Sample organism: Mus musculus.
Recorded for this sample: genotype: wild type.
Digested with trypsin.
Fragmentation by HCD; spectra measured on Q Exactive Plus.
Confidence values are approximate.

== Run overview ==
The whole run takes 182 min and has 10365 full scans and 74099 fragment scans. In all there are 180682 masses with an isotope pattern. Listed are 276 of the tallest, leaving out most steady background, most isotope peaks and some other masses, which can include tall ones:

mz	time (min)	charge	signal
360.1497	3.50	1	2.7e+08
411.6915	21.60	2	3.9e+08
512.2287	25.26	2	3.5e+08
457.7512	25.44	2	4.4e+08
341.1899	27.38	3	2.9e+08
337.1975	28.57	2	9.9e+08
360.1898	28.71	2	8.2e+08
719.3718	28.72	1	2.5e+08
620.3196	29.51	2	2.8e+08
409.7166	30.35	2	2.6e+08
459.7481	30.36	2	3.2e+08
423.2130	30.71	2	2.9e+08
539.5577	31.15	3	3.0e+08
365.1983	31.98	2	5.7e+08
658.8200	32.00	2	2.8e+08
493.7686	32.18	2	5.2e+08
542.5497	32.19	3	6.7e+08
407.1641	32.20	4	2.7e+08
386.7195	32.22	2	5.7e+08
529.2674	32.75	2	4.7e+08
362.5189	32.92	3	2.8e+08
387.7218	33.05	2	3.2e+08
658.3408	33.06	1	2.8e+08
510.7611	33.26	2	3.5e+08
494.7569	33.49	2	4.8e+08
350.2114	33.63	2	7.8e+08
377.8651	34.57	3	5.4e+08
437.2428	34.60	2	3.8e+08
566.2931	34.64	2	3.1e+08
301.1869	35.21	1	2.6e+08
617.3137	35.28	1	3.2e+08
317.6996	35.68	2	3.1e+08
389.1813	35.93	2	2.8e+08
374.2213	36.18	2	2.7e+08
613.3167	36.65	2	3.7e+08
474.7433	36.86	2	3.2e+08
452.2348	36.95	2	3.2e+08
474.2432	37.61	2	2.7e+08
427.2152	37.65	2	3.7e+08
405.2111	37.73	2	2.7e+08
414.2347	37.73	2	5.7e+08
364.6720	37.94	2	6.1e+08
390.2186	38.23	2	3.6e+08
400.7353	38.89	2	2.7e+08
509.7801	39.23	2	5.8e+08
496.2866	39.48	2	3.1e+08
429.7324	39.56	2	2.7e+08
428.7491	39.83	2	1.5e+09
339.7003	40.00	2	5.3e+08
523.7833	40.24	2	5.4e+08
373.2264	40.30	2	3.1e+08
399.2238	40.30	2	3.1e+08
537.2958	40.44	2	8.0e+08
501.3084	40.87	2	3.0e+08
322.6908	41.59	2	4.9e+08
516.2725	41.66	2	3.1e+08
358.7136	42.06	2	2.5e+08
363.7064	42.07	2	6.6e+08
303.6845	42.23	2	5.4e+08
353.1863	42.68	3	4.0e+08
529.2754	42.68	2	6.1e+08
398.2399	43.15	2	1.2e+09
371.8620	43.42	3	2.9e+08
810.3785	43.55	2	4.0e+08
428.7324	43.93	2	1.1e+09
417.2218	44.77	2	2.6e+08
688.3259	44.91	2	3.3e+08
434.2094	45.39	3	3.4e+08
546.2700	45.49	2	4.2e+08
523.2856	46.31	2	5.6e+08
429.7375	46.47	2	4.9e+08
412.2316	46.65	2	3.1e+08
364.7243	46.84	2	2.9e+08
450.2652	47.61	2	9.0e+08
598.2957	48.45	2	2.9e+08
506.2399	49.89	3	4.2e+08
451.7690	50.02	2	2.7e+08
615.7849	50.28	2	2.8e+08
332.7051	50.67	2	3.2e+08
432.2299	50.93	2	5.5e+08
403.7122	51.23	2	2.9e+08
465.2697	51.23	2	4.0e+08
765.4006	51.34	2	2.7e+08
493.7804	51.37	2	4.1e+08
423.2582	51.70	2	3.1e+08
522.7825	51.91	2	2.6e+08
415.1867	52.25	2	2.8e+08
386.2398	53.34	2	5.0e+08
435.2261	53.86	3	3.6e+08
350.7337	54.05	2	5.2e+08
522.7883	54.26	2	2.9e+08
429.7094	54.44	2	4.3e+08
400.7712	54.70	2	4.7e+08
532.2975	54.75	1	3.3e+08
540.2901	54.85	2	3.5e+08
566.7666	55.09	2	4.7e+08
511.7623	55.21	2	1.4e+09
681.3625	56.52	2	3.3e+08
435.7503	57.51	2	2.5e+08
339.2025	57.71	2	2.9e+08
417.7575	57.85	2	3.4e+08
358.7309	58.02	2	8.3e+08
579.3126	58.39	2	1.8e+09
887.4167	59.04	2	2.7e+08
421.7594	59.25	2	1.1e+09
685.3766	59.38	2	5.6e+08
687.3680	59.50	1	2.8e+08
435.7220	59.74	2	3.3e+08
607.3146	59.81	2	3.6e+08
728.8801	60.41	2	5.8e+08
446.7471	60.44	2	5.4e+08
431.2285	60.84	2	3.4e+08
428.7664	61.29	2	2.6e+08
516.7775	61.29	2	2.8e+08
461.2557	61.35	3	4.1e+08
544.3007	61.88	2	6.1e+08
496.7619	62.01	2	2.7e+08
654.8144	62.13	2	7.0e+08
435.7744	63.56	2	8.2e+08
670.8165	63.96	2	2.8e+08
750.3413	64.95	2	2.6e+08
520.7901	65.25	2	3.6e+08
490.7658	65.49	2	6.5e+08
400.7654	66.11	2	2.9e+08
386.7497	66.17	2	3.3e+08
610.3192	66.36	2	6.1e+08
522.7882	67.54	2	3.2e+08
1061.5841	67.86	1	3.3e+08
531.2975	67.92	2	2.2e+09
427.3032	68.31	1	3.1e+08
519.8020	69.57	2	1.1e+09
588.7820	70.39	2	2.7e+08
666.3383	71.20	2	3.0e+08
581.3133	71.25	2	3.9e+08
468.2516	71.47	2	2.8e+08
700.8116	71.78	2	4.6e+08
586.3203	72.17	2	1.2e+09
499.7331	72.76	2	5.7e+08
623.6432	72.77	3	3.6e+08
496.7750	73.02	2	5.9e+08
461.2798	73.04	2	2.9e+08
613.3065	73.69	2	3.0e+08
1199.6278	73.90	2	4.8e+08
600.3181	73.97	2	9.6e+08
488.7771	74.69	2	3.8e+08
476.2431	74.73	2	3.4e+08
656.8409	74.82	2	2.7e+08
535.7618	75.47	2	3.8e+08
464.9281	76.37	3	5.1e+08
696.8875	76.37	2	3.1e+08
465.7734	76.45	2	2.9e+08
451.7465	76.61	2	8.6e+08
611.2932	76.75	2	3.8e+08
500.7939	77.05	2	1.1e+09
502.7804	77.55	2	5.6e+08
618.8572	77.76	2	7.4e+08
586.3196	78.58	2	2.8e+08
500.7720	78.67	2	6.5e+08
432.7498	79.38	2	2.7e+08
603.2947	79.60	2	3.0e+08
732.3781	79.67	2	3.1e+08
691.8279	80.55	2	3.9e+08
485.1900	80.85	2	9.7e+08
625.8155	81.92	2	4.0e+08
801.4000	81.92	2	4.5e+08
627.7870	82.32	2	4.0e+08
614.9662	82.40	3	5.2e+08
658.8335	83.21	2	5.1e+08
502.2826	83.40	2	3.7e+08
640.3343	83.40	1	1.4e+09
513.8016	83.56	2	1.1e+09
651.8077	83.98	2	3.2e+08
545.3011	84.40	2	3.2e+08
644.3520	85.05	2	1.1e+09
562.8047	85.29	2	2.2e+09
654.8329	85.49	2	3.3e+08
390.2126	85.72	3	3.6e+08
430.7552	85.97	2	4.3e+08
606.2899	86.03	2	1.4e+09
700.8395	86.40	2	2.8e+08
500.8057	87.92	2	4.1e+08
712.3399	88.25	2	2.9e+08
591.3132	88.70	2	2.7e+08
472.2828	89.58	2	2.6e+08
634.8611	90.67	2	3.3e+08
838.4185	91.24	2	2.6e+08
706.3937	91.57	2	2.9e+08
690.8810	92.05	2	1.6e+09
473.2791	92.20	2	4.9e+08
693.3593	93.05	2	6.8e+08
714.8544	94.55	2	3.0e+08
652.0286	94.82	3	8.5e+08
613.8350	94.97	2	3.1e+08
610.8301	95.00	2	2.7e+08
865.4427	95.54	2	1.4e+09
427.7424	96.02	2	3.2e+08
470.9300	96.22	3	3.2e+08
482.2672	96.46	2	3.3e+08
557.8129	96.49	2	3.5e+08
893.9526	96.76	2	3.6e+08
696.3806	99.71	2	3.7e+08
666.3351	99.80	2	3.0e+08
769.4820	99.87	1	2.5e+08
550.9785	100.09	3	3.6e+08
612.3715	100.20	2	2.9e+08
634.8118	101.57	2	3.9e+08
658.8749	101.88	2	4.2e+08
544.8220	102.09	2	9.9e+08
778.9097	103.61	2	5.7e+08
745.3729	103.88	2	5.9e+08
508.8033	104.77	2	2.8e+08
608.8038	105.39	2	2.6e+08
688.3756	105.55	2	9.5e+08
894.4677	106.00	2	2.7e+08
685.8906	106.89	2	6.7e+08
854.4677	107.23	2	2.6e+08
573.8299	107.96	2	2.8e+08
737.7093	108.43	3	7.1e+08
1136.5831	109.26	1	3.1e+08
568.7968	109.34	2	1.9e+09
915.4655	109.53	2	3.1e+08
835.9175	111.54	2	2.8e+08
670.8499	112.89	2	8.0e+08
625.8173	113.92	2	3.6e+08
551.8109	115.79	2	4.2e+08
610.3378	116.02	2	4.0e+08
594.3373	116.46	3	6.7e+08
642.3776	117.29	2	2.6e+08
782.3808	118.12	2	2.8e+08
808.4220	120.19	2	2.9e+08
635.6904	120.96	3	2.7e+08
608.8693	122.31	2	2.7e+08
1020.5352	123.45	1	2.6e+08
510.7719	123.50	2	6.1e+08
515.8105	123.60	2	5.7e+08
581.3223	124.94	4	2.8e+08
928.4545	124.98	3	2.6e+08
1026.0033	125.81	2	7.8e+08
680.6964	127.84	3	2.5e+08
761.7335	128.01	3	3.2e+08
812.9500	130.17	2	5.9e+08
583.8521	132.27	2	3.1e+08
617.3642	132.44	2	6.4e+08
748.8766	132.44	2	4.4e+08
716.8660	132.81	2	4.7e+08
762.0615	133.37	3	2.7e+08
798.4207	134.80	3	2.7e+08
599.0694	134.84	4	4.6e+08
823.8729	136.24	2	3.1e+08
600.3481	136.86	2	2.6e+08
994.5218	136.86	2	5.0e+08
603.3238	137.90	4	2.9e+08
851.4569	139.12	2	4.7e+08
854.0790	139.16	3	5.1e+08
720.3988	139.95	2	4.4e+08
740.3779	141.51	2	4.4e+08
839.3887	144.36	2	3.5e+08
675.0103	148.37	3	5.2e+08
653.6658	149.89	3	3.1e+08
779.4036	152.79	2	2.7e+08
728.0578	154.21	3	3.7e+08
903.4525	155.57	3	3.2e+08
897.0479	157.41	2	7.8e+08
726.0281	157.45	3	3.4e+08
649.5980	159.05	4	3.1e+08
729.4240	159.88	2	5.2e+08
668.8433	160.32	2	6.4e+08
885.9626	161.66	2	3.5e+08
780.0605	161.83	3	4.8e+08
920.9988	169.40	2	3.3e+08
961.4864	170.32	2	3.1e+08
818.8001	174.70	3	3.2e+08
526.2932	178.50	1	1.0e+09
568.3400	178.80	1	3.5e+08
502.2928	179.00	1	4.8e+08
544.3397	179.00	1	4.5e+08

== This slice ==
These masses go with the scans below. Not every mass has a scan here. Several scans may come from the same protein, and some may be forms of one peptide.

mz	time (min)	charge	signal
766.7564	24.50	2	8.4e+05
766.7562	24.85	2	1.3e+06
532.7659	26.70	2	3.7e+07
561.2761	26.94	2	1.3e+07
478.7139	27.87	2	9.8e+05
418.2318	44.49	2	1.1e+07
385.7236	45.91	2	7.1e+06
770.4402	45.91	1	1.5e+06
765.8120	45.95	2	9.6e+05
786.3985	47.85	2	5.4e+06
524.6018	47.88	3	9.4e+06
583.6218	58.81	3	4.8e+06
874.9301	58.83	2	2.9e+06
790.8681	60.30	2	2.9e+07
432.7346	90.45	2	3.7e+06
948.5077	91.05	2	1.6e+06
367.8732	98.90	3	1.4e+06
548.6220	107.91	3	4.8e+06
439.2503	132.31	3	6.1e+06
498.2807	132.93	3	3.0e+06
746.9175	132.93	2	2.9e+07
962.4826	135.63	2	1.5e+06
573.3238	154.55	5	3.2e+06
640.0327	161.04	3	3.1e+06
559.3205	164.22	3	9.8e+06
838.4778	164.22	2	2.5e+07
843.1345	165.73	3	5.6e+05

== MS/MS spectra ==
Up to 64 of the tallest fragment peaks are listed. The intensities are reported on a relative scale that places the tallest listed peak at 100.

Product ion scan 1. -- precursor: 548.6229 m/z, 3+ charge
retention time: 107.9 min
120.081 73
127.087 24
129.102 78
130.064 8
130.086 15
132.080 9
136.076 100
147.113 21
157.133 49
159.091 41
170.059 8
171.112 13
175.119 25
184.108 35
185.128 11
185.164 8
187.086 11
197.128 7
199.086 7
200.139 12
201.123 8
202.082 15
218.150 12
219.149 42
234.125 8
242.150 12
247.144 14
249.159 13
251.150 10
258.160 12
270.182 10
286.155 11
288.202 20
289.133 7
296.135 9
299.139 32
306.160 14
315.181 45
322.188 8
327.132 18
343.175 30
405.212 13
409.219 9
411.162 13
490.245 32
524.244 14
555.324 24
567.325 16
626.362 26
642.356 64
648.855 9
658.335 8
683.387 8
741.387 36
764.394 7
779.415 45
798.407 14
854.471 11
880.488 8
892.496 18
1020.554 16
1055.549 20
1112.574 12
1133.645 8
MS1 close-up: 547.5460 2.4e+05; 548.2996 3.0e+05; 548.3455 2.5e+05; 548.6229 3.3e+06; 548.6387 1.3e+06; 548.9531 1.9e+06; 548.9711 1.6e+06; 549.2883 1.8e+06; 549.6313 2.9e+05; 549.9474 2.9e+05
Fragment annotation: 147.113 (y1 +K) | 218.150 (y2 +A) | 626.362 (y6) | 741.387 (y7 +D) | 854.471 (y8 +I) | 1055.549 (y10 +SN) | 343.175 (b2 +[Carbamidomethyl]-VW) | 490.245 (b3 +F) | 130.086 (y1-NH3) | 200.139 (y2-H2O) | 201.123 (y2-NH3) | 658.335 (b5-H2O) | 129.102 (a1) | 315.181 (a2) | 296.135 (int GTH) | 322.188 (int HIA) | 409.219 (int GTHI) | 411.162 (int DGTH) | 120.081 (immonium F) | 159.091 (immonium W)
Assignment: [Carbamidomethyl]-VWFVSNIDGTHIAK (70%)
Source protein: Glucose-6-phosphate isomerase (Gpi, P06745), if the peptide is right

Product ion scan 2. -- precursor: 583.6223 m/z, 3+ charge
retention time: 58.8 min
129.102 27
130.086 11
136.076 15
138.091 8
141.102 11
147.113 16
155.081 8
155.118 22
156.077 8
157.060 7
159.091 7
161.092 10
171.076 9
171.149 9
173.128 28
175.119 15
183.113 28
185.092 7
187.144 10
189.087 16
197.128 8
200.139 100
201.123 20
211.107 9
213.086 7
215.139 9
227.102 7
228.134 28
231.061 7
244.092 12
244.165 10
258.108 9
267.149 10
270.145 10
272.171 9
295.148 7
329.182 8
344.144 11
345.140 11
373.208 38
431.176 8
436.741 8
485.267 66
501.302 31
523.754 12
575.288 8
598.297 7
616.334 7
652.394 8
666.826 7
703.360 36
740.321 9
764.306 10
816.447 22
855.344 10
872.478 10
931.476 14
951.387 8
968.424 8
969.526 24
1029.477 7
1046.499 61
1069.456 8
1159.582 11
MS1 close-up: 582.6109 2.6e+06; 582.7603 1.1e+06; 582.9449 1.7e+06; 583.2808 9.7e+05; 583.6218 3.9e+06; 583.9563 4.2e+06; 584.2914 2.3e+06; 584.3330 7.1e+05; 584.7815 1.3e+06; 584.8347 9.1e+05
Fragment annotation: 147.113 (y1 +K) | 373.208 (y3 +PE) | 501.302 (y4 +K) | 616.334 (y5 +D) | 816.447 (y7 +IS) | 931.476 (y8 +D) | 523.754 (y9++ +N[Deamidated]) | 1159.582 (y10 +L) | 228.134 (b2 +NL) | 329.182 (b3 +T) | 703.360 (b7) | 1046.499 (b10 +N[Deamidated]DI) | 129.102 (y1-H2O) | 130.086 (y1-NH3) | 211.107 (b2-NH3) | 1029.477 (b10-NH3) | 200.139 (a2) | 161.092 (int TS-CO) | 171.076 (int TS-H2O) | 173.128 (int SL-CO) | 183.113 (int SL-H2O) | 187.144 (int LT-CO) | 189.087 (int TS) | 197.128 (int LT-H2O) | 201.123 (int SL) | 215.139 (int LT) | 227.102 (int PE) | 231.061 (int N[Deamidated]D) | 344.144 (int LN[Deamidated]D) | 431.176 (int SLN[Deamidated]D)
Assignment: NLTSSSLN[Deamidated]DISDKPEK (99%)
Source protein: Electrogenic sodium bicarbonate cotransporter 1 (Slc4a4, O88343)

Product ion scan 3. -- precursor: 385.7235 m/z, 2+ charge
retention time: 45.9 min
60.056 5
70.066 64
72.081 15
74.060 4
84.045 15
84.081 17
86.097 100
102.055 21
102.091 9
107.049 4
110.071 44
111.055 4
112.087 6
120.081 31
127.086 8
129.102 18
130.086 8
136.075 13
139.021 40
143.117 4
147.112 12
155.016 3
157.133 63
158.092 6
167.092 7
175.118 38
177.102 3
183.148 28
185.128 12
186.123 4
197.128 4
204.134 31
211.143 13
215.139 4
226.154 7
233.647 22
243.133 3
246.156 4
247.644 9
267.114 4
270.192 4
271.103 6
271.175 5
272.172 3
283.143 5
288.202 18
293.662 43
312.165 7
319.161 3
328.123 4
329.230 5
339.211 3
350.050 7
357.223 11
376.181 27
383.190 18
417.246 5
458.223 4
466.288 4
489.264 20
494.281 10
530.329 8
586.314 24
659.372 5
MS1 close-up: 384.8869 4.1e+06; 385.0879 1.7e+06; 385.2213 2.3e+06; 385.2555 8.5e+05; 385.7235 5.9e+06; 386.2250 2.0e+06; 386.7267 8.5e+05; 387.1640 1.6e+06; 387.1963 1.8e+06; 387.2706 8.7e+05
Fragment annotation: 147.112 (y1 +K) | 204.134 (y2 +G) | 489.264 (y5 +STP) | 586.314 (y6 +P) | 293.662 (y6++) | 185.128 (b2 +LA) | 129.102 (y1-H2O) | 130.086 (y1-NH3) | 186.123 (y2-H2O) | 157.133 (a2) | 383.190 (int PSTP) | 70.066 (immonium P) | 74.060 (immonium T) | 84.081 (immonium K-NH3) | 86.097 (immonium L/I)
Assignment: LAPSTPGK (85%)
Source protein: Erythrocyte membrane protein band 4.1 like 1 (Epb41l1, E9PV14)
Likely interfering peptide: RLSHELELR/3 at m/z 384.89, with 175.118 (y1) | 270.192 (b2) | 288.202 (y2) | 357.223 (b3) | 417.246 (y3) | 494.281 (b4) | 530.329 (y4) | 659.372 (y5)

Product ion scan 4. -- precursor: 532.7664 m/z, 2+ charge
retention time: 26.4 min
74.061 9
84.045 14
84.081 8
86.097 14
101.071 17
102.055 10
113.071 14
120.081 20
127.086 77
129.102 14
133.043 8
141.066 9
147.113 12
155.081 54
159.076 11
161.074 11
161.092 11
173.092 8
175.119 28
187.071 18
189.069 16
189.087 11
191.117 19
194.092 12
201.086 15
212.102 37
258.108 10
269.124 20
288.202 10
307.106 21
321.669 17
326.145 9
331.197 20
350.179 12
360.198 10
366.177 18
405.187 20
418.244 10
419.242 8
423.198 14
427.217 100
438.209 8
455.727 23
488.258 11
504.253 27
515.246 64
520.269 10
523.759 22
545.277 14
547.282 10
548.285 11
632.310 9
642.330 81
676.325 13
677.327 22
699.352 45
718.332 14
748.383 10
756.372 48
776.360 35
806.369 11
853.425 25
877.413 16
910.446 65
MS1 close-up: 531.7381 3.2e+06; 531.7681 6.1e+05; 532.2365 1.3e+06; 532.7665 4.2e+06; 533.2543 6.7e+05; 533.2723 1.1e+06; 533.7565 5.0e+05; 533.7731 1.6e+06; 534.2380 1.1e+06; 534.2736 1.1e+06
Fragment annotation: 175.119 (y1 +R) | 360.198 (y4 +GGA) | 488.258 (y6 +GA) | 545.277 (y7 +G) | 642.330 (y8 +P) | 321.669 (y8++) | 699.352 (y9 +G) | 350.179 (y9++) | 756.372 (y10 +G) | 853.425 (y11 +P) | 427.217 (y11++) | 910.446 (y12 +G) | 455.727 (y12++) | 504.253 (y13++ +P) | 155.081 (b2 +GP) | 212.102 (b3 +G) | 366.177 (b5 +PG) | 423.198 (b6 +G) | 194.092 (b3-H2O) | 405.187 (b6-H2O) | 127.086 (a2) | 523.759 (prec-H2O++) | 269.124 (int GPGG)
Assignment: GPGPGGPGGAGGAR (99%)
Source protein: Neurogranin (Nrgn, P60761)

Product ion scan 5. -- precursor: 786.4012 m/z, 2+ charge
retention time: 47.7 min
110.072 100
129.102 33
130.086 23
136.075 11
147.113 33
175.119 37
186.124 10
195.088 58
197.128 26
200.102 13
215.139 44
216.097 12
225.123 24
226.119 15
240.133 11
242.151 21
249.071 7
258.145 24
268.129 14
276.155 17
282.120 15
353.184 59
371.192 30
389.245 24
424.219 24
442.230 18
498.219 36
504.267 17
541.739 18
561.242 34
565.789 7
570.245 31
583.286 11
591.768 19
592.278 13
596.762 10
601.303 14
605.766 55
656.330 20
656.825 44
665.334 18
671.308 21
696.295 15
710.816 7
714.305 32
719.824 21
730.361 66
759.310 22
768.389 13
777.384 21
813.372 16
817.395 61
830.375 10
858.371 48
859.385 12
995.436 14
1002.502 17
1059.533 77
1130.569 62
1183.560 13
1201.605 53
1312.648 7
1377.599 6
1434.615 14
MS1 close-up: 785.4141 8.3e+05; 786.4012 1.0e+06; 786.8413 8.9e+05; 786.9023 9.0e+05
Fragment annotation: 147.113 (y1 +K) | 276.155 (y2 +E) | 504.267 (y4 +DL) | 730.361 (y6 +PE) | 817.395 (y7 +S) | 1002.502 (y8 +K[Carbamidomethyl]) | 1059.533 (y9 +G) | 1130.569 (y10 +A) | 565.789 (y10++) | 1201.605 (y11 +A) | 601.303 (y11++) | 665.334 (y12++ +Q) | 371.192 (b3 +ELQ) | 442.230 (b4 +A) | 1183.560 (b11) | 592.278 (b11++) | 129.102 (y1-H2O) | 130.086 (y1-NH3) | 258.145 (y2-H2O) | 1312.648 (y12-NH3) | 656.330 (y12-H2O++) | 656.825 (y12-NH3++) | 225.123 (b2-H2O) | 353.184 (b3-H2O) | 424.219 (b4-H2O) | 215.139 (a2) | 200.102 (int QA) | 242.151 (int LQ)
Assignment: ELQAAGK[Carbamidomethyl]SPEDLEK (90%)
Source protein: Glucose-6-phosphate isomerase (Gpi, P06745)

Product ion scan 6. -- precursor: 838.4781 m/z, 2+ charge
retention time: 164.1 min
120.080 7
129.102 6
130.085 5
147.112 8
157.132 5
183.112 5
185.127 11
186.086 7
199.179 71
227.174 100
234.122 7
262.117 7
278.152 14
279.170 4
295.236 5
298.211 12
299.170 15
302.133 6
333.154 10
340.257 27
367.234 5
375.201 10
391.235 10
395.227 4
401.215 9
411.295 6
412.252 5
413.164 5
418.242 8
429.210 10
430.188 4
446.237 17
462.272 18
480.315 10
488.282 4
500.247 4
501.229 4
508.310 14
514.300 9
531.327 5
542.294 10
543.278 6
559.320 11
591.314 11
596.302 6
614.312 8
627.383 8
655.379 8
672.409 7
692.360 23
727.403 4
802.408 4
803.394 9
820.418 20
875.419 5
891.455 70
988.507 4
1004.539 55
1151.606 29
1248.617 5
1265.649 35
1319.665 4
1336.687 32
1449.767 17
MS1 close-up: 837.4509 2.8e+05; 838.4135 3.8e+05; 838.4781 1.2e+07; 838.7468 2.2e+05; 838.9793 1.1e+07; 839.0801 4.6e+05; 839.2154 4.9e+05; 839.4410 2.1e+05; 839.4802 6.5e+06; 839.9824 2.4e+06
Fragment annotation: 147.112 (y1 +K) | 278.152 (y2 +M) | 391.235 (y3 +L) | 462.272 (y4 +A) | 591.314 (y5 +E) | 692.360 (y6 +T) | 820.418 (y7 +Q) | 891.455 (y8 +A) | 1004.539 (y9 +L) | 1151.606 (y10 +F) | 1265.649 (y11 +N) | 1336.687 (y12 +A) | 1449.767 (y13 +L) | 227.174 (b2 +IL) | 340.257 (b3 +L) | 411.295 (b4 +A) | 672.409 (b6 +NF) | 129.102 (y1-H2O) | 130.085 (y1-NH3) | 802.408 (y7-H2O) | 803.394 (y7-NH3) | 1248.617 (y11-NH3) | 1319.665 (y12-NH3) | 508.310 (b5-NH3) | 655.379 (b6-NH3) | 199.179 (a2) | 157.132 (int LA-CO) | 185.127 (int LA) | 186.086 (int AN) | 234.122 (int NF-CO) | 262.117 (int NF) | 298.211 (int LLA) | 299.170 (int LAN) | 302.133 (int TEA) | 333.154 (int ANF) | 375.201 (int NFL) | 412.252 (int LLAN) | 430.188 (int AQTE) | 446.237 (int LANF) | 120.080 (immonium F)
Assignment: ILLANFLAQTEALMK (99%)
Source protein: Glucose-6-phosphate isomerase (Gpi, P06745)

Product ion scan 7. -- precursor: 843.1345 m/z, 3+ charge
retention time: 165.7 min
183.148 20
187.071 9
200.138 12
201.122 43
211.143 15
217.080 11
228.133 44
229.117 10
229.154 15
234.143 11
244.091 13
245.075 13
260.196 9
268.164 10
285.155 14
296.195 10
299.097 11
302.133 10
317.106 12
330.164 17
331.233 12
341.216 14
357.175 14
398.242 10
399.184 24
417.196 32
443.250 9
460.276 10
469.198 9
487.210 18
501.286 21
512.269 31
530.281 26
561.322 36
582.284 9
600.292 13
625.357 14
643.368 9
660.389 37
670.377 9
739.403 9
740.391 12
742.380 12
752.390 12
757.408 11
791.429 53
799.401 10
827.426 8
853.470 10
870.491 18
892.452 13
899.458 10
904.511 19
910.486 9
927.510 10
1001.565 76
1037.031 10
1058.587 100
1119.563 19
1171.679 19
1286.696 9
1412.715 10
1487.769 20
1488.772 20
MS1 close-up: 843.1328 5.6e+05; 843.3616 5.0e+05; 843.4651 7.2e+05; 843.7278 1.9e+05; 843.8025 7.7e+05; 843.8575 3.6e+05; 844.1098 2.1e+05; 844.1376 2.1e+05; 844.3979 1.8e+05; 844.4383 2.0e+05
Fragment annotation: 260.196 (y2 +LK) | 331.233 (y3 +A) | 460.276 (y4 +E) | 561.322 (y5 +T) | 660.389 (y6 +V) | 791.429 (y7 +M) | 904.511 (y8 +L) | 1001.565 (y9 +P) | 501.286 (y9++) | 1058.587 (y10 +G) | 1171.679 (y11 +L) | 1286.696 (y12 +D) | 1487.769 (y15 +GGS) | 201.122 (b2 +SI) | 417.196 (b4 +TD) | 530.281 (b5 +I) | 643.368 (b6 +I) | 757.408 (b7 +N) | 870.491 (b8 +I) | 927.510 (b9 +G) | 443.250 (y4-NH3) | 399.184 (b4-H2O) | 512.269 (b5-H2O) | 625.357 (b6-H2O) | 853.470 (b8-NH3) | 910.486 (b9-NH3) | 183.148 (int PL-CO) | 200.138 (int IN-CO) | 211.143 (int PL) | 217.080 (int TD) | 228.133 (int IN) | 229.117 (int DI) | 268.164 (int LGP) | 285.155 (int NIG) | 302.133 (int TEA) | 317.106 (int GGSD) | 330.164 (int ITD) | 341.216 (int IIN) | 1488.772 (y15 isotope)
Assignment: SITDIINIGIGGSDLGPLMVTEALK (90%)
Source protein: Glucose-6-phosphate isomerase (Gpi, P06745)

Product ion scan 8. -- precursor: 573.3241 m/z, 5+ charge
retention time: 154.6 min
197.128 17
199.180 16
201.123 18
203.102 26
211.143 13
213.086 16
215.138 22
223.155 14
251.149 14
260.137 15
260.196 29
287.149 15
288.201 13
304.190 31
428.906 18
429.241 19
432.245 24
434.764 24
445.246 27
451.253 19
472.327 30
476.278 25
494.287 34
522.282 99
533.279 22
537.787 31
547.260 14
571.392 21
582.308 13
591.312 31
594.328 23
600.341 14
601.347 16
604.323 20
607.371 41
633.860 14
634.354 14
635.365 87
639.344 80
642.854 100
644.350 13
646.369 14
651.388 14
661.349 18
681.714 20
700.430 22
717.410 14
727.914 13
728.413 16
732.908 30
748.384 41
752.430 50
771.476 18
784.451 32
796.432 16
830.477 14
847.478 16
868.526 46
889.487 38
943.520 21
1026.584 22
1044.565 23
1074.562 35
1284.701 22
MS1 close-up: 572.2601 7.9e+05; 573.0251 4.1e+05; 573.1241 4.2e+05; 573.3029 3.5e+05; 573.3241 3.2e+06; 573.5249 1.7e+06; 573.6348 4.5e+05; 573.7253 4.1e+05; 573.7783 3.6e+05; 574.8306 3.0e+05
Fragment annotation: 476.278 (y4) | 639.344 (y5 +Y) | 752.430 (y6 +I) | 889.487 (y7 +H) | 445.246 (y7++) | 1074.562 (y9 +GQ) | 537.787 (y9++) | 594.328 (y10++ +I) | 1284.701 (y11 +P) | 642.854 (y11++) | 428.906 (y11+++) | 727.914 (y13++ +GL) | 784.451 (y14++ +L) | 681.714 (y18+++) | 522.282 (b4) | 635.365 (b5 +L) | 1044.565 (b9) | 591.312 (b10++ +H) | 432.245 (b11+++ +I) | 732.908 (b13++ +LG) | 287.149 (b2-NH3) | 582.308 (b10-H2O++) | 494.287 (a4) | 607.371 (a5) | 201.123 (int LS) | 211.143 (int LP) | 223.155 (int HI-CO) | 251.149 (int HI) | 533.279 (int PIGQH) | 547.260 (int PSPQH) | 646.369 (int PQHILG) | 429.241 (y11+++ isotope) | 728.413 (y13++ isotope)
Assignment: FRFALPSPQHILGLPIGQHIYLSTR selected as M+1 (99%)
Source protein: NADH-cytochrome b5 reductase 3 (Cyb5r3, Q9DCN2)

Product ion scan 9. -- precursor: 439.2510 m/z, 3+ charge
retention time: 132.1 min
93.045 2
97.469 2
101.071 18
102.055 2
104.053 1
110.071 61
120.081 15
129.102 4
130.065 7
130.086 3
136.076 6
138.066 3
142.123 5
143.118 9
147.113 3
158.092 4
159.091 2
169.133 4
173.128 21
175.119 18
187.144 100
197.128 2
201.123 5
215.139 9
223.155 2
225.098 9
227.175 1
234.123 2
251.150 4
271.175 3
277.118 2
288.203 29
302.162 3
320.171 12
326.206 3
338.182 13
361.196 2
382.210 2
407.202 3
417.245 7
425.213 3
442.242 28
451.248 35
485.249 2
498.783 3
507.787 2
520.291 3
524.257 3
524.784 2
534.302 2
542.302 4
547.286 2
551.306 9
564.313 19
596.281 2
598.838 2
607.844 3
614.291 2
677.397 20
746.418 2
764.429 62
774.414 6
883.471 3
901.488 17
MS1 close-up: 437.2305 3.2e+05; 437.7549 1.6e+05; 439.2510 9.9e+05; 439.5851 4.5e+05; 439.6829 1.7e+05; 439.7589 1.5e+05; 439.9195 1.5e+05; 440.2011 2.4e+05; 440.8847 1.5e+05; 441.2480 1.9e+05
Fragment annotation: 175.119 (y1 +R) | 288.203 (y2 +L) | 417.245 (y3 +E) | 564.313 (y4 +F) | 677.397 (y5 +L) | 764.429 (y6 +S) | 901.488 (y7 +H) | 451.248 (y7++) | 507.787 (y8++ +L) | 551.306 (y9++ +S) | 607.844 (y10++ +L) | 215.139 (b2 +TL) | 158.092 (y1-NH3) | 271.175 (y2-NH3) | 547.286 (y4-NH3) | 746.418 (y6-H2O) | 883.471 (y7-H2O) | 442.242 (y7-H2O++) | 498.783 (y8-H2O++) | 542.302 (y9-H2O++) | 598.838 (y10-H2O++) | 197.128 (b2-H2O) | 534.302 (b5-H2O) | 187.144 (a2) | 173.128 (int LS-CO) | 201.123 (int LS) | 223.155 (int LH-CO) | 225.098 (int HS) | 251.150 (int LH) | 277.118 (int FE) | 320.171 (int SLH-H2O) | 338.182 (int SLH) | 425.213 (int SLHS) | 485.249 (int HSLF) | 102.055 (immonium E) | 110.071 (immonium H) | 120.081 (immonium F)
Assignment: TLSLHSLFELR (99%)
Source protein: Electrogenic sodium bicarbonate cotransporter 1 (Slc4a4, O88343) (or a close relative)

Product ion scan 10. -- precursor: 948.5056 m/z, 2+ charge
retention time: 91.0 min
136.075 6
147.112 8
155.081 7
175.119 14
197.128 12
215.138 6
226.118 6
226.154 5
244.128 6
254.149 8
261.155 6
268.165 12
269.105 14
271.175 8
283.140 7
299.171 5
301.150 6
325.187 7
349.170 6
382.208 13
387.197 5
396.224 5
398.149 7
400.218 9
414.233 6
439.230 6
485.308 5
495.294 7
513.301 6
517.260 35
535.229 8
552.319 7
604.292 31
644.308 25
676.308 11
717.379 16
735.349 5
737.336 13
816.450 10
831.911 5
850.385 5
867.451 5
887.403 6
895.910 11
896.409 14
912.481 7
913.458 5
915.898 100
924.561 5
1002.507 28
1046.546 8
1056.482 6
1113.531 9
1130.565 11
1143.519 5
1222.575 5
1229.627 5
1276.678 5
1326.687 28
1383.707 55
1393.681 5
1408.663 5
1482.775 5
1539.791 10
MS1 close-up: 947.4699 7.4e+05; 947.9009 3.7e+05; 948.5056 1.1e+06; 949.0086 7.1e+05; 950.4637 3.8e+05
Fragment annotation: 147.112 (y1 +K) | 349.170 (y3 +SD) | 517.260 (y5 +PA) | 604.292 (y6 +S) | 717.379 (y7 +L) | 816.450 (y8 +V) | 1002.507 (y10 +GE) | 1130.565 (y11 +Q) | 1229.627 (y12 +V) | 1326.687 (y13 +P) | 1383.707 (y14 +G) | 1482.775 (y15 +V) | 1539.791 (y16 +G) | 215.138 (b2 +LT) | 414.233 (b5 +AAG) | 513.301 (b6 +V) | 244.128 (y2-H2O) | 1113.531 (y11-NH3) | 197.128 (b2-H2O) | 268.165 (b3-H2O) | 396.224 (b5-H2O) | 495.294 (b6-H2O) | 485.308 (a6) | 155.081 (int GP) | 254.149 (int VGP) | 299.171 (int AAGV) | 301.150 (int TAAG) | 325.187 (int PVQ) | 382.208 (int GPVQ)
Assignment: LTAAGVGPVQGEVLSPASDK (99%)
Source protein: Erythrocyte membrane protein band 4.1 like 1 (Epb41l1, E9PV14)

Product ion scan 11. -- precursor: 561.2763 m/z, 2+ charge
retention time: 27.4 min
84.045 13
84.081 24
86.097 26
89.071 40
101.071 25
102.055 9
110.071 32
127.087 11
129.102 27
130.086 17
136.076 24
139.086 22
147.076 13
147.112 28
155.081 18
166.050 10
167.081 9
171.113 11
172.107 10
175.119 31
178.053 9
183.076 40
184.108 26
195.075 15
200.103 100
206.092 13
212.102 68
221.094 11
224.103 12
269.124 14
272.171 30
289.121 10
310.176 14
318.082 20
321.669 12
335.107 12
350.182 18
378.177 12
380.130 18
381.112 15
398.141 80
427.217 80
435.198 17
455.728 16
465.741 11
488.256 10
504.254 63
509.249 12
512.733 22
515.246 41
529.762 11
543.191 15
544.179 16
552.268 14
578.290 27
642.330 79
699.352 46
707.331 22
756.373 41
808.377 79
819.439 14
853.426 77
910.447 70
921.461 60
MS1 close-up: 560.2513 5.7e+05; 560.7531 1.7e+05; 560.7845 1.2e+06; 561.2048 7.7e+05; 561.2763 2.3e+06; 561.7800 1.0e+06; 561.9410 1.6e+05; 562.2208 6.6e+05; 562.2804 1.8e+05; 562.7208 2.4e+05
Against scan 4, this peptide measures about 57.02 Da heavier. The peaks in common include scan 4's y9, y9++, y10, y11, y11++, y12, y12++ and y13++. Moved by the same mass: that scan's b2 to 212.102, b3 to 269.124.
Fragment annotation: 175.119 (y1 +R) | 488.256 (y6) | 642.330 (y8 +PG) | 321.669 (y8++) | 699.352 (y9 +G) | 350.182 (y9++) | 756.373 (y10 +G) | 853.426 (y11 +P) | 427.217 (y11++) | 910.447 (y12 +G) | 455.728 (y12++) | 504.254 (y13++ +P) | 212.102 (b2 +[Carbamidomethyl]-GP) | 269.124 (b3 +G) | 184.108 (a2) | 552.268 (prec-H2O++)
Assignment: [Carbamidomethyl]-GPGPGGPGGAGGAR (80%)
Source protein: Neurogranin (Nrgn, P60761), if the peptide is right

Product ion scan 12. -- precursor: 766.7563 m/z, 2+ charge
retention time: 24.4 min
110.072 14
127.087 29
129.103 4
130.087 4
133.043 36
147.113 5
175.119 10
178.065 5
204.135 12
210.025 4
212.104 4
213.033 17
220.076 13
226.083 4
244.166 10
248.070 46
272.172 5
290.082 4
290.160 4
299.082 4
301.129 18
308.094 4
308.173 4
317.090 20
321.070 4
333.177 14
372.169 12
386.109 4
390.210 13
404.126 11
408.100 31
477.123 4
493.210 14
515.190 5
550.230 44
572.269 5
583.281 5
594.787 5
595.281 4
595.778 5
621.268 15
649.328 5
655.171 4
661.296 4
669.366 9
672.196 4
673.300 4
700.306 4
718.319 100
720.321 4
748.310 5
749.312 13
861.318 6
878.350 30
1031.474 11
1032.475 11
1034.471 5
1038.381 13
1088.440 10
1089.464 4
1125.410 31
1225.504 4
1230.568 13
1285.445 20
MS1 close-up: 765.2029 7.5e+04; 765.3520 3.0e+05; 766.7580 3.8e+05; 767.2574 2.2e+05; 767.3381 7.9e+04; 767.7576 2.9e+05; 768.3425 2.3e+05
Fragment annotation: 147.113 (y1 +K) | 333.177 (y2 +E[Carbamidomethyl]) | 493.210 (y3 +C[Carbamidomethyl]) | 550.230 (y4 +G) | 621.268 (y5 +A) | 718.319 (y6 +P) | 878.350 (y7 +C[Carbamidomethyl]) | 1038.381 (y8 +C[Carbamidomethyl]) | 1125.410 (y9 +S) | 1285.445 (y10 +C[Carbamidomethyl]) | 248.070 (b2 +SC[Carbamidomethyl]) | 408.100 (b3 +C[Carbamidomethyl]) | 655.171 (b5 +SC[Carbamidomethyl]) | 129.103 (y1-H2O) | 130.087 (y1-NH3) | 700.306 (y6-H2O) | 861.318 (y7-NH3) | 477.123 (b4-H2O) | 220.076 (a2) | 321.070 (int C[Carbamidomethyl]C[Carbamidomethyl]) | 404.126 (int GC[Carbamidomethyl]E[Carbamidomethyl]) | 133.043 (immonium C(cam))
Assignment: SC[Carbamidomethyl]C[Carbamidomethyl]SC[Carbamidomethyl]C[Carbamidomethyl]PAGC[Carbamidomethyl]E[Carbamidomethyl]K (75%)
Source protein: Metallothionein-3 (Mt3, P28184), if the peptide is right

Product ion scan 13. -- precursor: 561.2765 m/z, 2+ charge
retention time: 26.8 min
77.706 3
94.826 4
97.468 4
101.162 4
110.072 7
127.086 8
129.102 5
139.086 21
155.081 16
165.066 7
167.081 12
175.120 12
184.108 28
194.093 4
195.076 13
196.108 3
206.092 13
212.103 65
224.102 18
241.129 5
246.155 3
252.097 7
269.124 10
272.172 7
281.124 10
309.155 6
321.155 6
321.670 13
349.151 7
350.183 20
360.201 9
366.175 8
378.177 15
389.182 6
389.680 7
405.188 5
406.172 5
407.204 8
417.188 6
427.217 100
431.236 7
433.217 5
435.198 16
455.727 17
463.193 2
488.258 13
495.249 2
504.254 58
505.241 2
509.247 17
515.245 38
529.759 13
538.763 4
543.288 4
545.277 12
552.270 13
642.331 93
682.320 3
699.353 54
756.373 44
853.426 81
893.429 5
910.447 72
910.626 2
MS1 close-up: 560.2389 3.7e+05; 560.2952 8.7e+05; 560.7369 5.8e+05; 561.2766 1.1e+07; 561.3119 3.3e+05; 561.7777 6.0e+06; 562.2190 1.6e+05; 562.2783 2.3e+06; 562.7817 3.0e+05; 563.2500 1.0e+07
Fragment annotation: nothing assigned
Assignment: unassigned

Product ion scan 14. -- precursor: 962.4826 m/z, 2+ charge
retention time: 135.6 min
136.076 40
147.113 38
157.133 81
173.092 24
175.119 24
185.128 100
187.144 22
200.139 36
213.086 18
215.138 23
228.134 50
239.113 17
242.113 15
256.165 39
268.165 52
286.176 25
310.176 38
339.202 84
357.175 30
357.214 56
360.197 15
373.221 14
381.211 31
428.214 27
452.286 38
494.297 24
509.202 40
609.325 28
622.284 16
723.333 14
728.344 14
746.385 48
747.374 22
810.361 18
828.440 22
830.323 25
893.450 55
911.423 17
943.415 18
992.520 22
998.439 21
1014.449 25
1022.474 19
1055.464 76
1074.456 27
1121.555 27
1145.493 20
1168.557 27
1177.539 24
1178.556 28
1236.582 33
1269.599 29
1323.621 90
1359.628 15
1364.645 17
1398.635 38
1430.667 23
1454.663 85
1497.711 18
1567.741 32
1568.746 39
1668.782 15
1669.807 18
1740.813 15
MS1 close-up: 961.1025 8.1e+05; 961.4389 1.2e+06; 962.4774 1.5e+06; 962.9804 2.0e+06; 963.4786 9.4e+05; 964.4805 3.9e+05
Fragment annotation: 147.113 (y1 +K) | 310.176 (y2 +Y) | 381.211 (y3 +A) | 494.297 (y4 +I) | 609.325 (y5 +D) | 746.385 (y6 +H) | 893.450 (y7 +F) | 992.520 (y8 +V) | 1121.555 (y9 +E) | 1236.582 (y10 +D) | 1323.621 (y11 +S) | 1454.663 (y12 +M) | 1567.741 (y13 +L) | 1668.782 (y14 +T) | 185.128 (b2 +AI) | 256.165 (b3 +A) | 357.214 (b4 +T) | 1430.667 (b13) | 339.202 (b4-H2O) | 452.286 (b5-H2O) | 157.133 (a2) | 173.092 (int AT) | 187.144 (int TL-CO) | 215.138 (int TL) | 268.165 (int IAT-H2O) | 286.176 (int IAT) | 136.076 (immonium Y) | 1568.746 (y13 isotope)
Assignment: AIATLMSDEVFHDIAYK (99%)
Source protein: Electrogenic sodium bicarbonate cotransporter 1 (Slc4a4, O88343)

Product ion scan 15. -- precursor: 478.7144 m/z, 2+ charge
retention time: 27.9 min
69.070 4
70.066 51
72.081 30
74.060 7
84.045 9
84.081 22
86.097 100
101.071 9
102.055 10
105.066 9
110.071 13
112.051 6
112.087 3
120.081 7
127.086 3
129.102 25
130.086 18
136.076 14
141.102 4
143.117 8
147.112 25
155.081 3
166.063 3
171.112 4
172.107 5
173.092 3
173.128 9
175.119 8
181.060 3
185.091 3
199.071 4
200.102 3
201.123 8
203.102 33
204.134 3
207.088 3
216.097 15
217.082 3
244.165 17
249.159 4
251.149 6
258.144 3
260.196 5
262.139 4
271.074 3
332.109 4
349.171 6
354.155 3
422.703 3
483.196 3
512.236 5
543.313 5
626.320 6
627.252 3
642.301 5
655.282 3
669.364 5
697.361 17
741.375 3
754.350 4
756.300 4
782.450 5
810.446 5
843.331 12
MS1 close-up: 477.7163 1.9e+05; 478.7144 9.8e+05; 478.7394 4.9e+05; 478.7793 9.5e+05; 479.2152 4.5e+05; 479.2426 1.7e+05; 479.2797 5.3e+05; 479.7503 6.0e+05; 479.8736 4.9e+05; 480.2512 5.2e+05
Fragment annotation: 147.112 (y1 +K) | 262.139 (y2 +D) | 349.171 (y3 +S) | 512.236 (y4 +Y) | 627.252 (y5 +N[Deamidated]) | 756.300 (y6 +E) | 843.331 (y7 +S) | 201.123 (b2 +IS) | 129.102 (y1-H2O) | 130.086 (y1-NH3) | 173.128 (a2) | 332.109 (int SEN[Deamidated]) | 84.045 (immonium E-H2O) | 84.081 (immonium K-NH3) | 86.097 (immonium L/I) | 102.055 (immonium E) | 136.076 (immonium Y)
Assignment: ISEN[Deamidated]YSDK (99%)
Source protein: Electrogenic sodium bicarbonate cotransporter 1 (Slc4a4, O88343)

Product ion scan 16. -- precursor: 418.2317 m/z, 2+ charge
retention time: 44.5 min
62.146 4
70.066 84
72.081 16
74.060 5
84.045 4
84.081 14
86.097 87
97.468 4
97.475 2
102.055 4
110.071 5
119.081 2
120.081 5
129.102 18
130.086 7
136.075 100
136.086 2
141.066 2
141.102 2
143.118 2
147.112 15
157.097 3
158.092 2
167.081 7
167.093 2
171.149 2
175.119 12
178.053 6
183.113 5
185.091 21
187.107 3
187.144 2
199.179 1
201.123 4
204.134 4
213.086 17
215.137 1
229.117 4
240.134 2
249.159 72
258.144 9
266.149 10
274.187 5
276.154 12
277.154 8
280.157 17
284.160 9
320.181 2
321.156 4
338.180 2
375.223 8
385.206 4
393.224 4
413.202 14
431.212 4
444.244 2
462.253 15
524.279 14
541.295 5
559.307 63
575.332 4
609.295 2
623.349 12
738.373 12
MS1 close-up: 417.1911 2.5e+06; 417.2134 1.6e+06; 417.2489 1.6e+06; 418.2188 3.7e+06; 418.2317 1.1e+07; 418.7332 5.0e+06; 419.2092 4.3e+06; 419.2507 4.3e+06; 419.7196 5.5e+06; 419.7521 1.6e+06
Fragment annotation: 147.112 (y1 +K) | 276.154 (y2 +E) | 375.223 (y3 +V) | 462.253 (y4 +S) | 559.307 (y5 +P) | 280.157 (y5++) | 277.154 (b2 +LY) | 129.102 (y1-H2O) | 130.086 (y1-NH3) | 258.144 (y2-H2O) | 444.244 (y4-H2O) | 541.295 (y5-H2O) | 249.159 (a2) | 157.097 (int PS-CO) | 167.081 (int PS-H2O) | 185.091 (int PS) | 187.107 (int SV) | 201.123 (int VE-CO) | 229.117 (int VE) | 266.149 (int PSV-H2O) | 284.160 (int PSV) | 413.202 (int PSVE) | 70.066 (immonium P) | 72.081 (immonium V) | 84.045 (immonium E-H2O) | 84.081 (immonium K-NH3) | 86.097 (immonium L/I) | 102.055 (immonium E) | 136.075 (immonium Y)
Assignment: LYPSVEK (98%)
Source protein: Mitochondrial fission process protein 1 (Mtfp1, Q9CRB8)

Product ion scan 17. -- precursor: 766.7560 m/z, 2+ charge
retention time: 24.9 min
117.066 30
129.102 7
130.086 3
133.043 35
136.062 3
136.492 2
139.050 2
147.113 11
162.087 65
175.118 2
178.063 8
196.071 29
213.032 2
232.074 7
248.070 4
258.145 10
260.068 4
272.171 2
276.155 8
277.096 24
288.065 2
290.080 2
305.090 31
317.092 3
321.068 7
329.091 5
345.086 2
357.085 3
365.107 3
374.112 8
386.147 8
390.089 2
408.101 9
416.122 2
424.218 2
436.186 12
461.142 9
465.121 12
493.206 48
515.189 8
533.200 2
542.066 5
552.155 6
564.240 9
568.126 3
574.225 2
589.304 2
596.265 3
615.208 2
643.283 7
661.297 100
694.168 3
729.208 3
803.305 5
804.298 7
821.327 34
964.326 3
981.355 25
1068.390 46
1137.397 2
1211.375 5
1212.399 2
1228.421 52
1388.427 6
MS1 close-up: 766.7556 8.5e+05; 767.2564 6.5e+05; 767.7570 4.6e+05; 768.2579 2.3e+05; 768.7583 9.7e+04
Fragment annotation: 147.113 (y1 +K) | 276.155 (y2 +E) | 436.186 (y3 +C[Carbamidomethyl]) | 493.206 (y4 +G) | 564.240 (y5 +A) | 661.297 (y6 +P) | 821.327 (y7 +C[Carbamidomethyl]) | 981.355 (y8 +C[Carbamidomethyl]) | 1068.390 (y9 +S) | 1228.421 (y10 +C[Carbamidomethyl]) | 305.090 (b2 +[Carbamidomethyl]-SC[Carbamidomethyl]) | 465.121 (b3 +C[Carbamidomethyl]) | 552.155 (b4 +S) | 129.102 (y1-H2O) | 130.086 (y1-NH3) | 258.145 (y2-H2O) | 643.283 (y6-H2O) | 804.298 (y7-NH3) | 964.326 (y8-NH3) | 694.168 (b5-H2O) | 117.066 (a1) | 277.096 (a2) | 248.070 (int C[Carbamidomethyl]S) | 290.080 (int C[Carbamidomethyl]E) | 321.068 (int C[Carbamidomethyl]C[Carbamidomethyl]) | 386.147 (int C[Carbamidomethyl]PAG) | 390.089 (int C[Carbamidomethyl]C[Carbamidomethyl]S-H2O) | 408.101 (int C[Carbamidomethyl]C[Carbamidomethyl]S) | 515.189 (int PAGC[Carbamidomethyl]E) | 568.126 (int C[Carbamidomethyl]C[Carbamidomethyl]SC[Carbamidomethyl]) | 133.043 (immonium C(cam))
Assignment: [Carbamidomethyl]-SC[Carbamidomethyl]C[Carbamidomethyl]SC[Carbamidomethyl]C[Carbamidomethyl]PAGC[Carbamidomethyl]EK (85%)
Source protein: Metallothionein-3 (Mt3, P28184)

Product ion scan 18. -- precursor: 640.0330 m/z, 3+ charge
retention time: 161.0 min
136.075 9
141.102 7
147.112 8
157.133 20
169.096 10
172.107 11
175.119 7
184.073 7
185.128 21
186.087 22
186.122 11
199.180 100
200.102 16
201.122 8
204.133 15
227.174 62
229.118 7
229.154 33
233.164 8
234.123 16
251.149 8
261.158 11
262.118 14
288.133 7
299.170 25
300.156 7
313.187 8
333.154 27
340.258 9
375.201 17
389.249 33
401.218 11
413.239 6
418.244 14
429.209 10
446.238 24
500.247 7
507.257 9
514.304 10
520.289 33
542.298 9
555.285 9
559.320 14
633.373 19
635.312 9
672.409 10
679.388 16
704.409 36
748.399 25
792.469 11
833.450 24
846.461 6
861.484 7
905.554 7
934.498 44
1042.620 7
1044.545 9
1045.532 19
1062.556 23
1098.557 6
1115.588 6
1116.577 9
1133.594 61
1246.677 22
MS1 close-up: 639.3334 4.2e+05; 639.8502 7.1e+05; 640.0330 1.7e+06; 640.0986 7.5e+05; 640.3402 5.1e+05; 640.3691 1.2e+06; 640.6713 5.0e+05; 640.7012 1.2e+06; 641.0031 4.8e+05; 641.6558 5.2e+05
Relative to scan 6, this peptide measures about 242.14 Da heavier. The peaks in common include that scan's b2, b3, b6 and y1. Moved by the same mass: scan 6's y2 to 520.289 (y4 here), y3 to 633.373 (y5 here), y4 to 704.409 (y6 here), y5 to 833.450 (y7 here), y6 to 934.498 (y8 here).
Fragment annotation: 147.112 (y1 +K) | 204.133 (y2 +G) | 389.249 (y3 +K[Carbamidomethyl]) | 520.289 (y4 +M) | 633.373 (y5 +L) | 704.409 (y6 +A) | 833.450 (y7 +E) | 934.498 (y8 +T) | 1062.556 (y9 +Q) | 1133.594 (y10 +A) | 1246.677 (y11 +L) | 846.461 (y15++) | 227.174 (b2 +IL) | 340.258 (b3 +L) | 672.409 (b6 +ANF) | 186.122 (y2-H2O) | 1044.545 (y9-H2O) | 1045.532 (y9-NH3) | 1115.588 (y10-H2O) | 1116.577 (y10-NH3) | 199.180 (a2) | 157.133 (int LA-CO) | 172.107 (int AQ-CO) | 185.128 (int LA) | 186.087 (int AN) | 200.102 (int AQ) | 233.164 (int FL-CO) | 234.123 (int NF-CO) | 261.158 (int FL) | 262.118 (int NF) | 299.170 (int LAN) | 313.187 (int LAQ) | 333.154 (int ANF) | 375.201 (int NFL) | 446.238 (int LANF)
Assignment: ILLANFLAQTEALMK[Carbamidomethyl]GK (70%); alternatively ILLANFLAQTEALMKGK[Carbamidomethyl] (5%)
Source protein: Glucose-6-phosphate isomerase (Gpi, P06745), if the peptide is right

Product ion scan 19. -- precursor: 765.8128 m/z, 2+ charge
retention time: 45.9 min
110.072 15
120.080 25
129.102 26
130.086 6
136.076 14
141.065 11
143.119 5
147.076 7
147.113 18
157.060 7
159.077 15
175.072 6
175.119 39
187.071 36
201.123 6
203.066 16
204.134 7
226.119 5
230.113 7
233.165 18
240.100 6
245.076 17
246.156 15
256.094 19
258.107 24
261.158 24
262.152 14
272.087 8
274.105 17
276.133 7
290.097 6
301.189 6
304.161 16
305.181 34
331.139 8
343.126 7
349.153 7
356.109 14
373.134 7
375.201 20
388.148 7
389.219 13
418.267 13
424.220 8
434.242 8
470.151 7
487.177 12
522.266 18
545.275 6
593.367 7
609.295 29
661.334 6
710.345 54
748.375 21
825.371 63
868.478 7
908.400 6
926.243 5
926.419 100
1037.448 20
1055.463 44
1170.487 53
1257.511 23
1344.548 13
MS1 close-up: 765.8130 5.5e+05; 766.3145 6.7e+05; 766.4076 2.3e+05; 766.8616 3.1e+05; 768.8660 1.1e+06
Fragment annotation: 175.119 (y1 +R) | 304.161 (y2 +E) | 375.201 (y3 +A) | 522.266 (y4 +F) | 609.295 (y5 +S) | 710.345 (y6 +T) | 825.371 (y7 +D) | 926.419 (y8 +T) | 1055.463 (y9 +E) | 1170.487 (y10 +D) | 1257.511 (y11 +S) | 1344.548 (y12 +S) | 187.071 (b2 +AD) | 274.105 (b3 +S) | 908.400 (y8-H2O) | 1037.448 (y9-H2O) | 256.094 (b3-H2O) | 343.126 (b4-H2O) | 159.077 (a2) | 147.076 (int SS-CO) | 157.060 (int SS-H2O) | 175.072 (int SS) | 203.066 (int DS) | 245.076 (int DE) | 272.087 (int DSS-H2O) | 290.097 (int DSS) | 120.080 (immonium F)
Assignment: ADSSDETDTSFAER (99%)
Source protein: Erythrocyte membrane protein band 4.1 like 1 (Epb41l1, E9PV14)

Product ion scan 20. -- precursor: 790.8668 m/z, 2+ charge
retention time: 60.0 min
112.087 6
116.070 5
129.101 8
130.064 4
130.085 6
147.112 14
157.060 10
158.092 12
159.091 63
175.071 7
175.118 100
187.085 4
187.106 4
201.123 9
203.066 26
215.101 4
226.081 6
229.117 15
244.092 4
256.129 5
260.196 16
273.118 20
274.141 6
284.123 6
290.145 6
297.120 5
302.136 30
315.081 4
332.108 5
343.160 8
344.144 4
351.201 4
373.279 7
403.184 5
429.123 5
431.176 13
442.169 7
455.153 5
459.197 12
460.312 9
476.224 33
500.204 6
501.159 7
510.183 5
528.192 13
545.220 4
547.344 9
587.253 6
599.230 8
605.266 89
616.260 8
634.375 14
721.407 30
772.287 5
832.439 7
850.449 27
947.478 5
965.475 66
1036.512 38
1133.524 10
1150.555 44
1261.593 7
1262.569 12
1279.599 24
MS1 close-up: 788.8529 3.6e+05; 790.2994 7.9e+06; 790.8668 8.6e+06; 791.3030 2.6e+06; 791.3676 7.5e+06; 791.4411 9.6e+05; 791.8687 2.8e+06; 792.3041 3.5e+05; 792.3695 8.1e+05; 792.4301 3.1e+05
Fragment annotation: 147.112 (y1 +K) | 260.196 (y2 +L) | 373.279 (y3 +I) | 460.312 (y4 +S) | 547.344 (y5 +S) | 634.375 (y6 +S) | 721.407 (y7 +S) | 850.449 (y8 +E) | 965.475 (y9 +D) | 1036.512 (y10 +A) | 1150.555 (y11 +N) | 1279.599 (y12 +E) | 203.066 (b2 +SD) | 302.136 (b3 +V) | 431.176 (b4 +E) | 545.220 (b5 +N) | 616.260 (b6 +A) | 129.101 (y1-H2O) | 130.085 (y1-NH3) | 832.439 (y8-H2O) | 1133.524 (y11-NH3) | 1261.593 (y12-H2O) | 1262.569 (y12-NH3) | 284.123 (b3-H2O) | 528.192 (b5-NH3) | 599.230 (b6-NH3) | 175.071 (a2) | 274.141 (a3) | 403.184 (a4) | 187.106 (int DV-CO) | 201.123 (int SI) | 215.101 (int DV) | 226.081 (int EN-H2O) | 229.117 (int VE) | 244.092 (int EN) | 332.108 (int DES) | 343.160 (int VEN) | 344.144 (int DVE)
Assignment: SDVENADESSSSILK (99%)
Source protein: Electrogenic sodium bicarbonate cotransporter 1 (Slc4a4, O88343)

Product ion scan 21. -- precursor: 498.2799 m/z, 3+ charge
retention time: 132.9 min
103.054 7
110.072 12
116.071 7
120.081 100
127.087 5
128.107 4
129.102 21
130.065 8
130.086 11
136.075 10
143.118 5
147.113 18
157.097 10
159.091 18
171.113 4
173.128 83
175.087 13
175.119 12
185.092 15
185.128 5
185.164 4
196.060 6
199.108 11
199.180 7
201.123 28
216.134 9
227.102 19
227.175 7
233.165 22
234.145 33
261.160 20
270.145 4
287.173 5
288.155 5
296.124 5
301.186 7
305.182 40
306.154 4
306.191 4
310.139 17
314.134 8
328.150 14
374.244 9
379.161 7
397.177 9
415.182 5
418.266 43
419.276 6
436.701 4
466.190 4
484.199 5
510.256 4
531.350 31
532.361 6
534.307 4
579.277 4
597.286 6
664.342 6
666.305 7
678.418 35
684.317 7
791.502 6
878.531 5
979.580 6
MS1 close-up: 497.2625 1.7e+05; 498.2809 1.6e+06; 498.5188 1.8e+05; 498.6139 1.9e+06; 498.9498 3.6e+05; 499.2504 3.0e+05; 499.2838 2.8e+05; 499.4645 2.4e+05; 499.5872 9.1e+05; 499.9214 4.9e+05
Fragment annotation: 147.113 (y1 +K) | 234.145 (y2 +S) | 305.182 (y3 +A) | 418.266 (y4 +I) | 531.350 (y5 +I) | 678.418 (y6 +F) | 791.502 (y7 +L) | 878.531 (y8 +S) | 979.580 (y9 +T) | 201.123 (b2 +SL) | 288.155 (b3 +S) | 129.102 (y1-H2O) | 130.086 (y1-NH3) | 216.134 (y2-H2O) | 287.173 (y3-H2O) | 270.145 (b3-H2O) | 597.286 (b6-H2O) | 684.317 (b7-H2O) | 173.128 (a2) | 157.097 (int SP-CO) | 185.092 (int SP) | 185.128 (int IA) | 199.108 (int PE-CO) | 199.180 (int II-CO) | 227.102 (int PE) | 227.175 (int II) | 233.165 (int LF-CO) | 261.160 (int LF) | 296.124 (int SPE-H2O) | 310.139 (int PET-H2O) | 314.134 (int SPE) | 328.150 (int PET) | 374.244 (int LFI) | 415.182 (int SPET) | 120.081 (immonium F)
Assignment: SLSPETSLFIIASK (99%)
Source protein: Glucose-6-phosphate isomerase (Gpi, P06745)

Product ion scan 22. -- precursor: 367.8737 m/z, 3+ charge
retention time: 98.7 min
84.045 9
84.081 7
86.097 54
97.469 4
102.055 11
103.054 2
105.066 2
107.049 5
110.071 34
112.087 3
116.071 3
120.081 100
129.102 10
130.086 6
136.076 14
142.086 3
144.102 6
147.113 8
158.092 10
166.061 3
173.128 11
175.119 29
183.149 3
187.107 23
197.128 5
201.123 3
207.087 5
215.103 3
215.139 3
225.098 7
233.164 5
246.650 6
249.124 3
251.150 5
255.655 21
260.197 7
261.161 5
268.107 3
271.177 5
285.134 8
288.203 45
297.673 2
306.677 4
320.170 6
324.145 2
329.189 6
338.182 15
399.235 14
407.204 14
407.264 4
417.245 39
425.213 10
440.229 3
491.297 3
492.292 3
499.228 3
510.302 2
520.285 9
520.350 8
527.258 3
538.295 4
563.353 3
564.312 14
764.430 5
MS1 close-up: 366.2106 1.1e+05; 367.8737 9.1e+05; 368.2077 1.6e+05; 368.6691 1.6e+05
Against scan 9, this peptide measures about 214.13 Da lighter. Recurring here: that scan's y1, y2, y3, y4 and y6.
Fragment annotation: 175.119 (y1 +R) | 288.203 (y2 +L) | 417.245 (y3 +E) | 564.312 (y4 +F) | 764.430 (y6 +SL) | 201.123 (b2 +SL) | 338.182 (b3 +H) | 425.213 (b4 +S) | 538.295 (b5 +L) | 158.092 (y1-NH3) | 271.177 (y2-NH3) | 399.235 (y3-H2O) | 320.170 (b3-H2O) | 407.204 (b4-H2O) | 520.285 (b5-H2O) | 173.128 (a2) | 510.302 (a5) | 207.087 (int HS-H2O) | 225.098 (int HS) | 233.164 (int LF-CO) | 251.150 (int LH) | 261.161 (int LF) | 84.045 (immonium E-H2O) | 86.097 (immonium L/I) | 102.055 (immonium E) | 110.071 (immonium H) | 112.087 (immonium R-NH3) | 120.081 (immonium F)
Assignment: SLHSLFELR (99%)
Source protein: Electrogenic sodium bicarbonate cotransporter 1 (Slc4a4, O88343) (or a close relative)

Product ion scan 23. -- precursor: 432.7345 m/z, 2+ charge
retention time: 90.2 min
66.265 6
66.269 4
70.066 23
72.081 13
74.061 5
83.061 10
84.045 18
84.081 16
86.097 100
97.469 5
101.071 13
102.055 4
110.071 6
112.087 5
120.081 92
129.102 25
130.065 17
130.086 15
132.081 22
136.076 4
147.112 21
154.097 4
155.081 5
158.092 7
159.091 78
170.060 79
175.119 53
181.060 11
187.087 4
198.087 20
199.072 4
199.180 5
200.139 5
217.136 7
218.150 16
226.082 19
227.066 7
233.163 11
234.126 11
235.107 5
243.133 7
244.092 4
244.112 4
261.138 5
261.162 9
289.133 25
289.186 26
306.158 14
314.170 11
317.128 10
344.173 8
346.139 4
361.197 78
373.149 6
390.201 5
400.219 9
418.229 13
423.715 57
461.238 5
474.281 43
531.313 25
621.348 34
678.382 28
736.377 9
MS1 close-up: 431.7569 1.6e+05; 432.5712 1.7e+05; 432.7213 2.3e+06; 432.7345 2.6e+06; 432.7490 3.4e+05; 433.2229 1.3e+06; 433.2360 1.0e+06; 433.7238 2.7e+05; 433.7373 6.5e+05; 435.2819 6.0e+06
Fragment annotation: 147.112 (y1 +K) | 218.150 (y2 +A) | 289.186 (y3 +A) | 418.229 (y4 +E) | 531.313 (y5 +L) | 678.382 (y6 +F) | 129.102 (y1-H2O) | 130.086 (y1-NH3) | 200.139 (y2-H2O) | 400.219 (y4-H2O) | 306.158 (a2) | 314.170 (int LEA) | 390.201 (int FLE) | 461.238 (int FLEA) | 84.045 (immonium E-H2O) | 84.081 (immonium K-NH3) | 86.097 (immonium L/I) | 102.055 (immonium E) | 120.081 (immonium F) | 159.091 (immonium W)
Assignment: WFLEAAK (99%)
Source protein: Glucose-6-phosphate isomerase (Gpi, P06745)

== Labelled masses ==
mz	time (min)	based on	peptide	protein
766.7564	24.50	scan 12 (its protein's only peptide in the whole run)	SC[Carbamidomethyl]C[Carbamidomethyl]SC[Carbamidomethyl]C[Carbamidomethyl]PAGC[Carbamidomethyl]E[Carbamidomethyl]K (uncertain)	Mt3, if the peptide is right (rests on one peptide)
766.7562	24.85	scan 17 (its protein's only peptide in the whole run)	[Carbamidomethyl]-SC[Carbamidomethyl]C[Carbamidomethyl]SC[Carbamidomethyl]C[Carbamidomethyl]PAGC[Carbamidomethyl]EK	Mt3 (rests on one peptide)
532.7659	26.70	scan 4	GPGPGGPGGAGGAR	Nrgn
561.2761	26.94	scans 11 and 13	[Carbamidomethyl]-GPGPGGPGGAGGAR (uncertain)	Nrgn, if the peptide is right
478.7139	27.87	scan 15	ISEN[Deamidated]YSDK	Slc4a4
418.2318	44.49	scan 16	LYPSVEK	Mtfp1
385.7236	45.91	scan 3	LAPSTPGK	Epb41l1
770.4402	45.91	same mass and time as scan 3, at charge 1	LAPSTPGK	Epb41l1
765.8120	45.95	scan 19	ADSSDETDTSFAER	Epb41l1
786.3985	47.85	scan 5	ELQAAGK[Carbamidomethyl]SPEDLEK	Gpi
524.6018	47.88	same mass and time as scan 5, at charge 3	ELQAAGK[Carbamidomethyl]SPEDLEK	Gpi
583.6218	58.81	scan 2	NLTSSSLN[Deamidated]DISDKPEK	Slc4a4
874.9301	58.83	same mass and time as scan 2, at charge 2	NLTSSSLN[Deamidated]DISDKPEK	Slc4a4
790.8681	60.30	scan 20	SDVENADESSSSILK	Slc4a4
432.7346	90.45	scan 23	WFLEAAK	Gpi
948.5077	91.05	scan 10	LTAAGVGPVQGEVLSPASDK	Epb41l1
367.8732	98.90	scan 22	SLHSLFELR	Slc4a4 (or a close relative)
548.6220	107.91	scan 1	[Carbamidomethyl]-VWFVSNIDGTHIAK (uncertain)	Gpi, if the peptide is right
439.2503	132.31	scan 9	TLSLHSLFELR	Slc4a4 (or a close relative)
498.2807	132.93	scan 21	SLSPETSLFIIASK	Gpi
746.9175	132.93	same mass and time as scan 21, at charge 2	SLSPETSLFIIASK	Gpi
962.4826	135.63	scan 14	AIATLMSDEVFHDIAYK	Slc4a4
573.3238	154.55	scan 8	FRFALPSPQHILGLPIGQHIYLSTR selected as M+1	Cyb5r3
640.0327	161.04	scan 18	ILLANFLAQTEALMK[Carbamidomethyl]GK (uncertain)	Gpi, if the peptide is right
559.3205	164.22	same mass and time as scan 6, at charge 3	ILLANFLAQTEALMK	Gpi
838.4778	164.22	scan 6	ILLANFLAQTEALMK	Gpi
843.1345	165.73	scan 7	SITDIINIGIGGSDLGPLMVTEALK	Gpi

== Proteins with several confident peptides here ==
- Scans 2, 9, 14, 15, 20 and 22: 6 peptides of Electrogenic sodium bicarbonate cotransporter 1 (Slc4a4, O88343). These scans cover residues 60-82, 152-162, 252-267 and 343-359 of its 1079 residues. 2 of the peptides could also come from a close relative.
- Scans 3, 10 and 19: 3 peptides of Erythrocyte membrane protein band 4.1 like 1 (Epb41l1, E9PV14). These scans cover residues 699-718, 735-748 and 1213-1220 of its 1556 residues.
- Scans 5, 6, 7, 21 and 23: 5 peptides of Glucose-6-phosphate isomerase (Gpi, P06745). These scans cover residues 148-172, 198-211, 228-234, 424-438 and 448-461 of its 558 residues. Scans 1 and 18 may belong here too.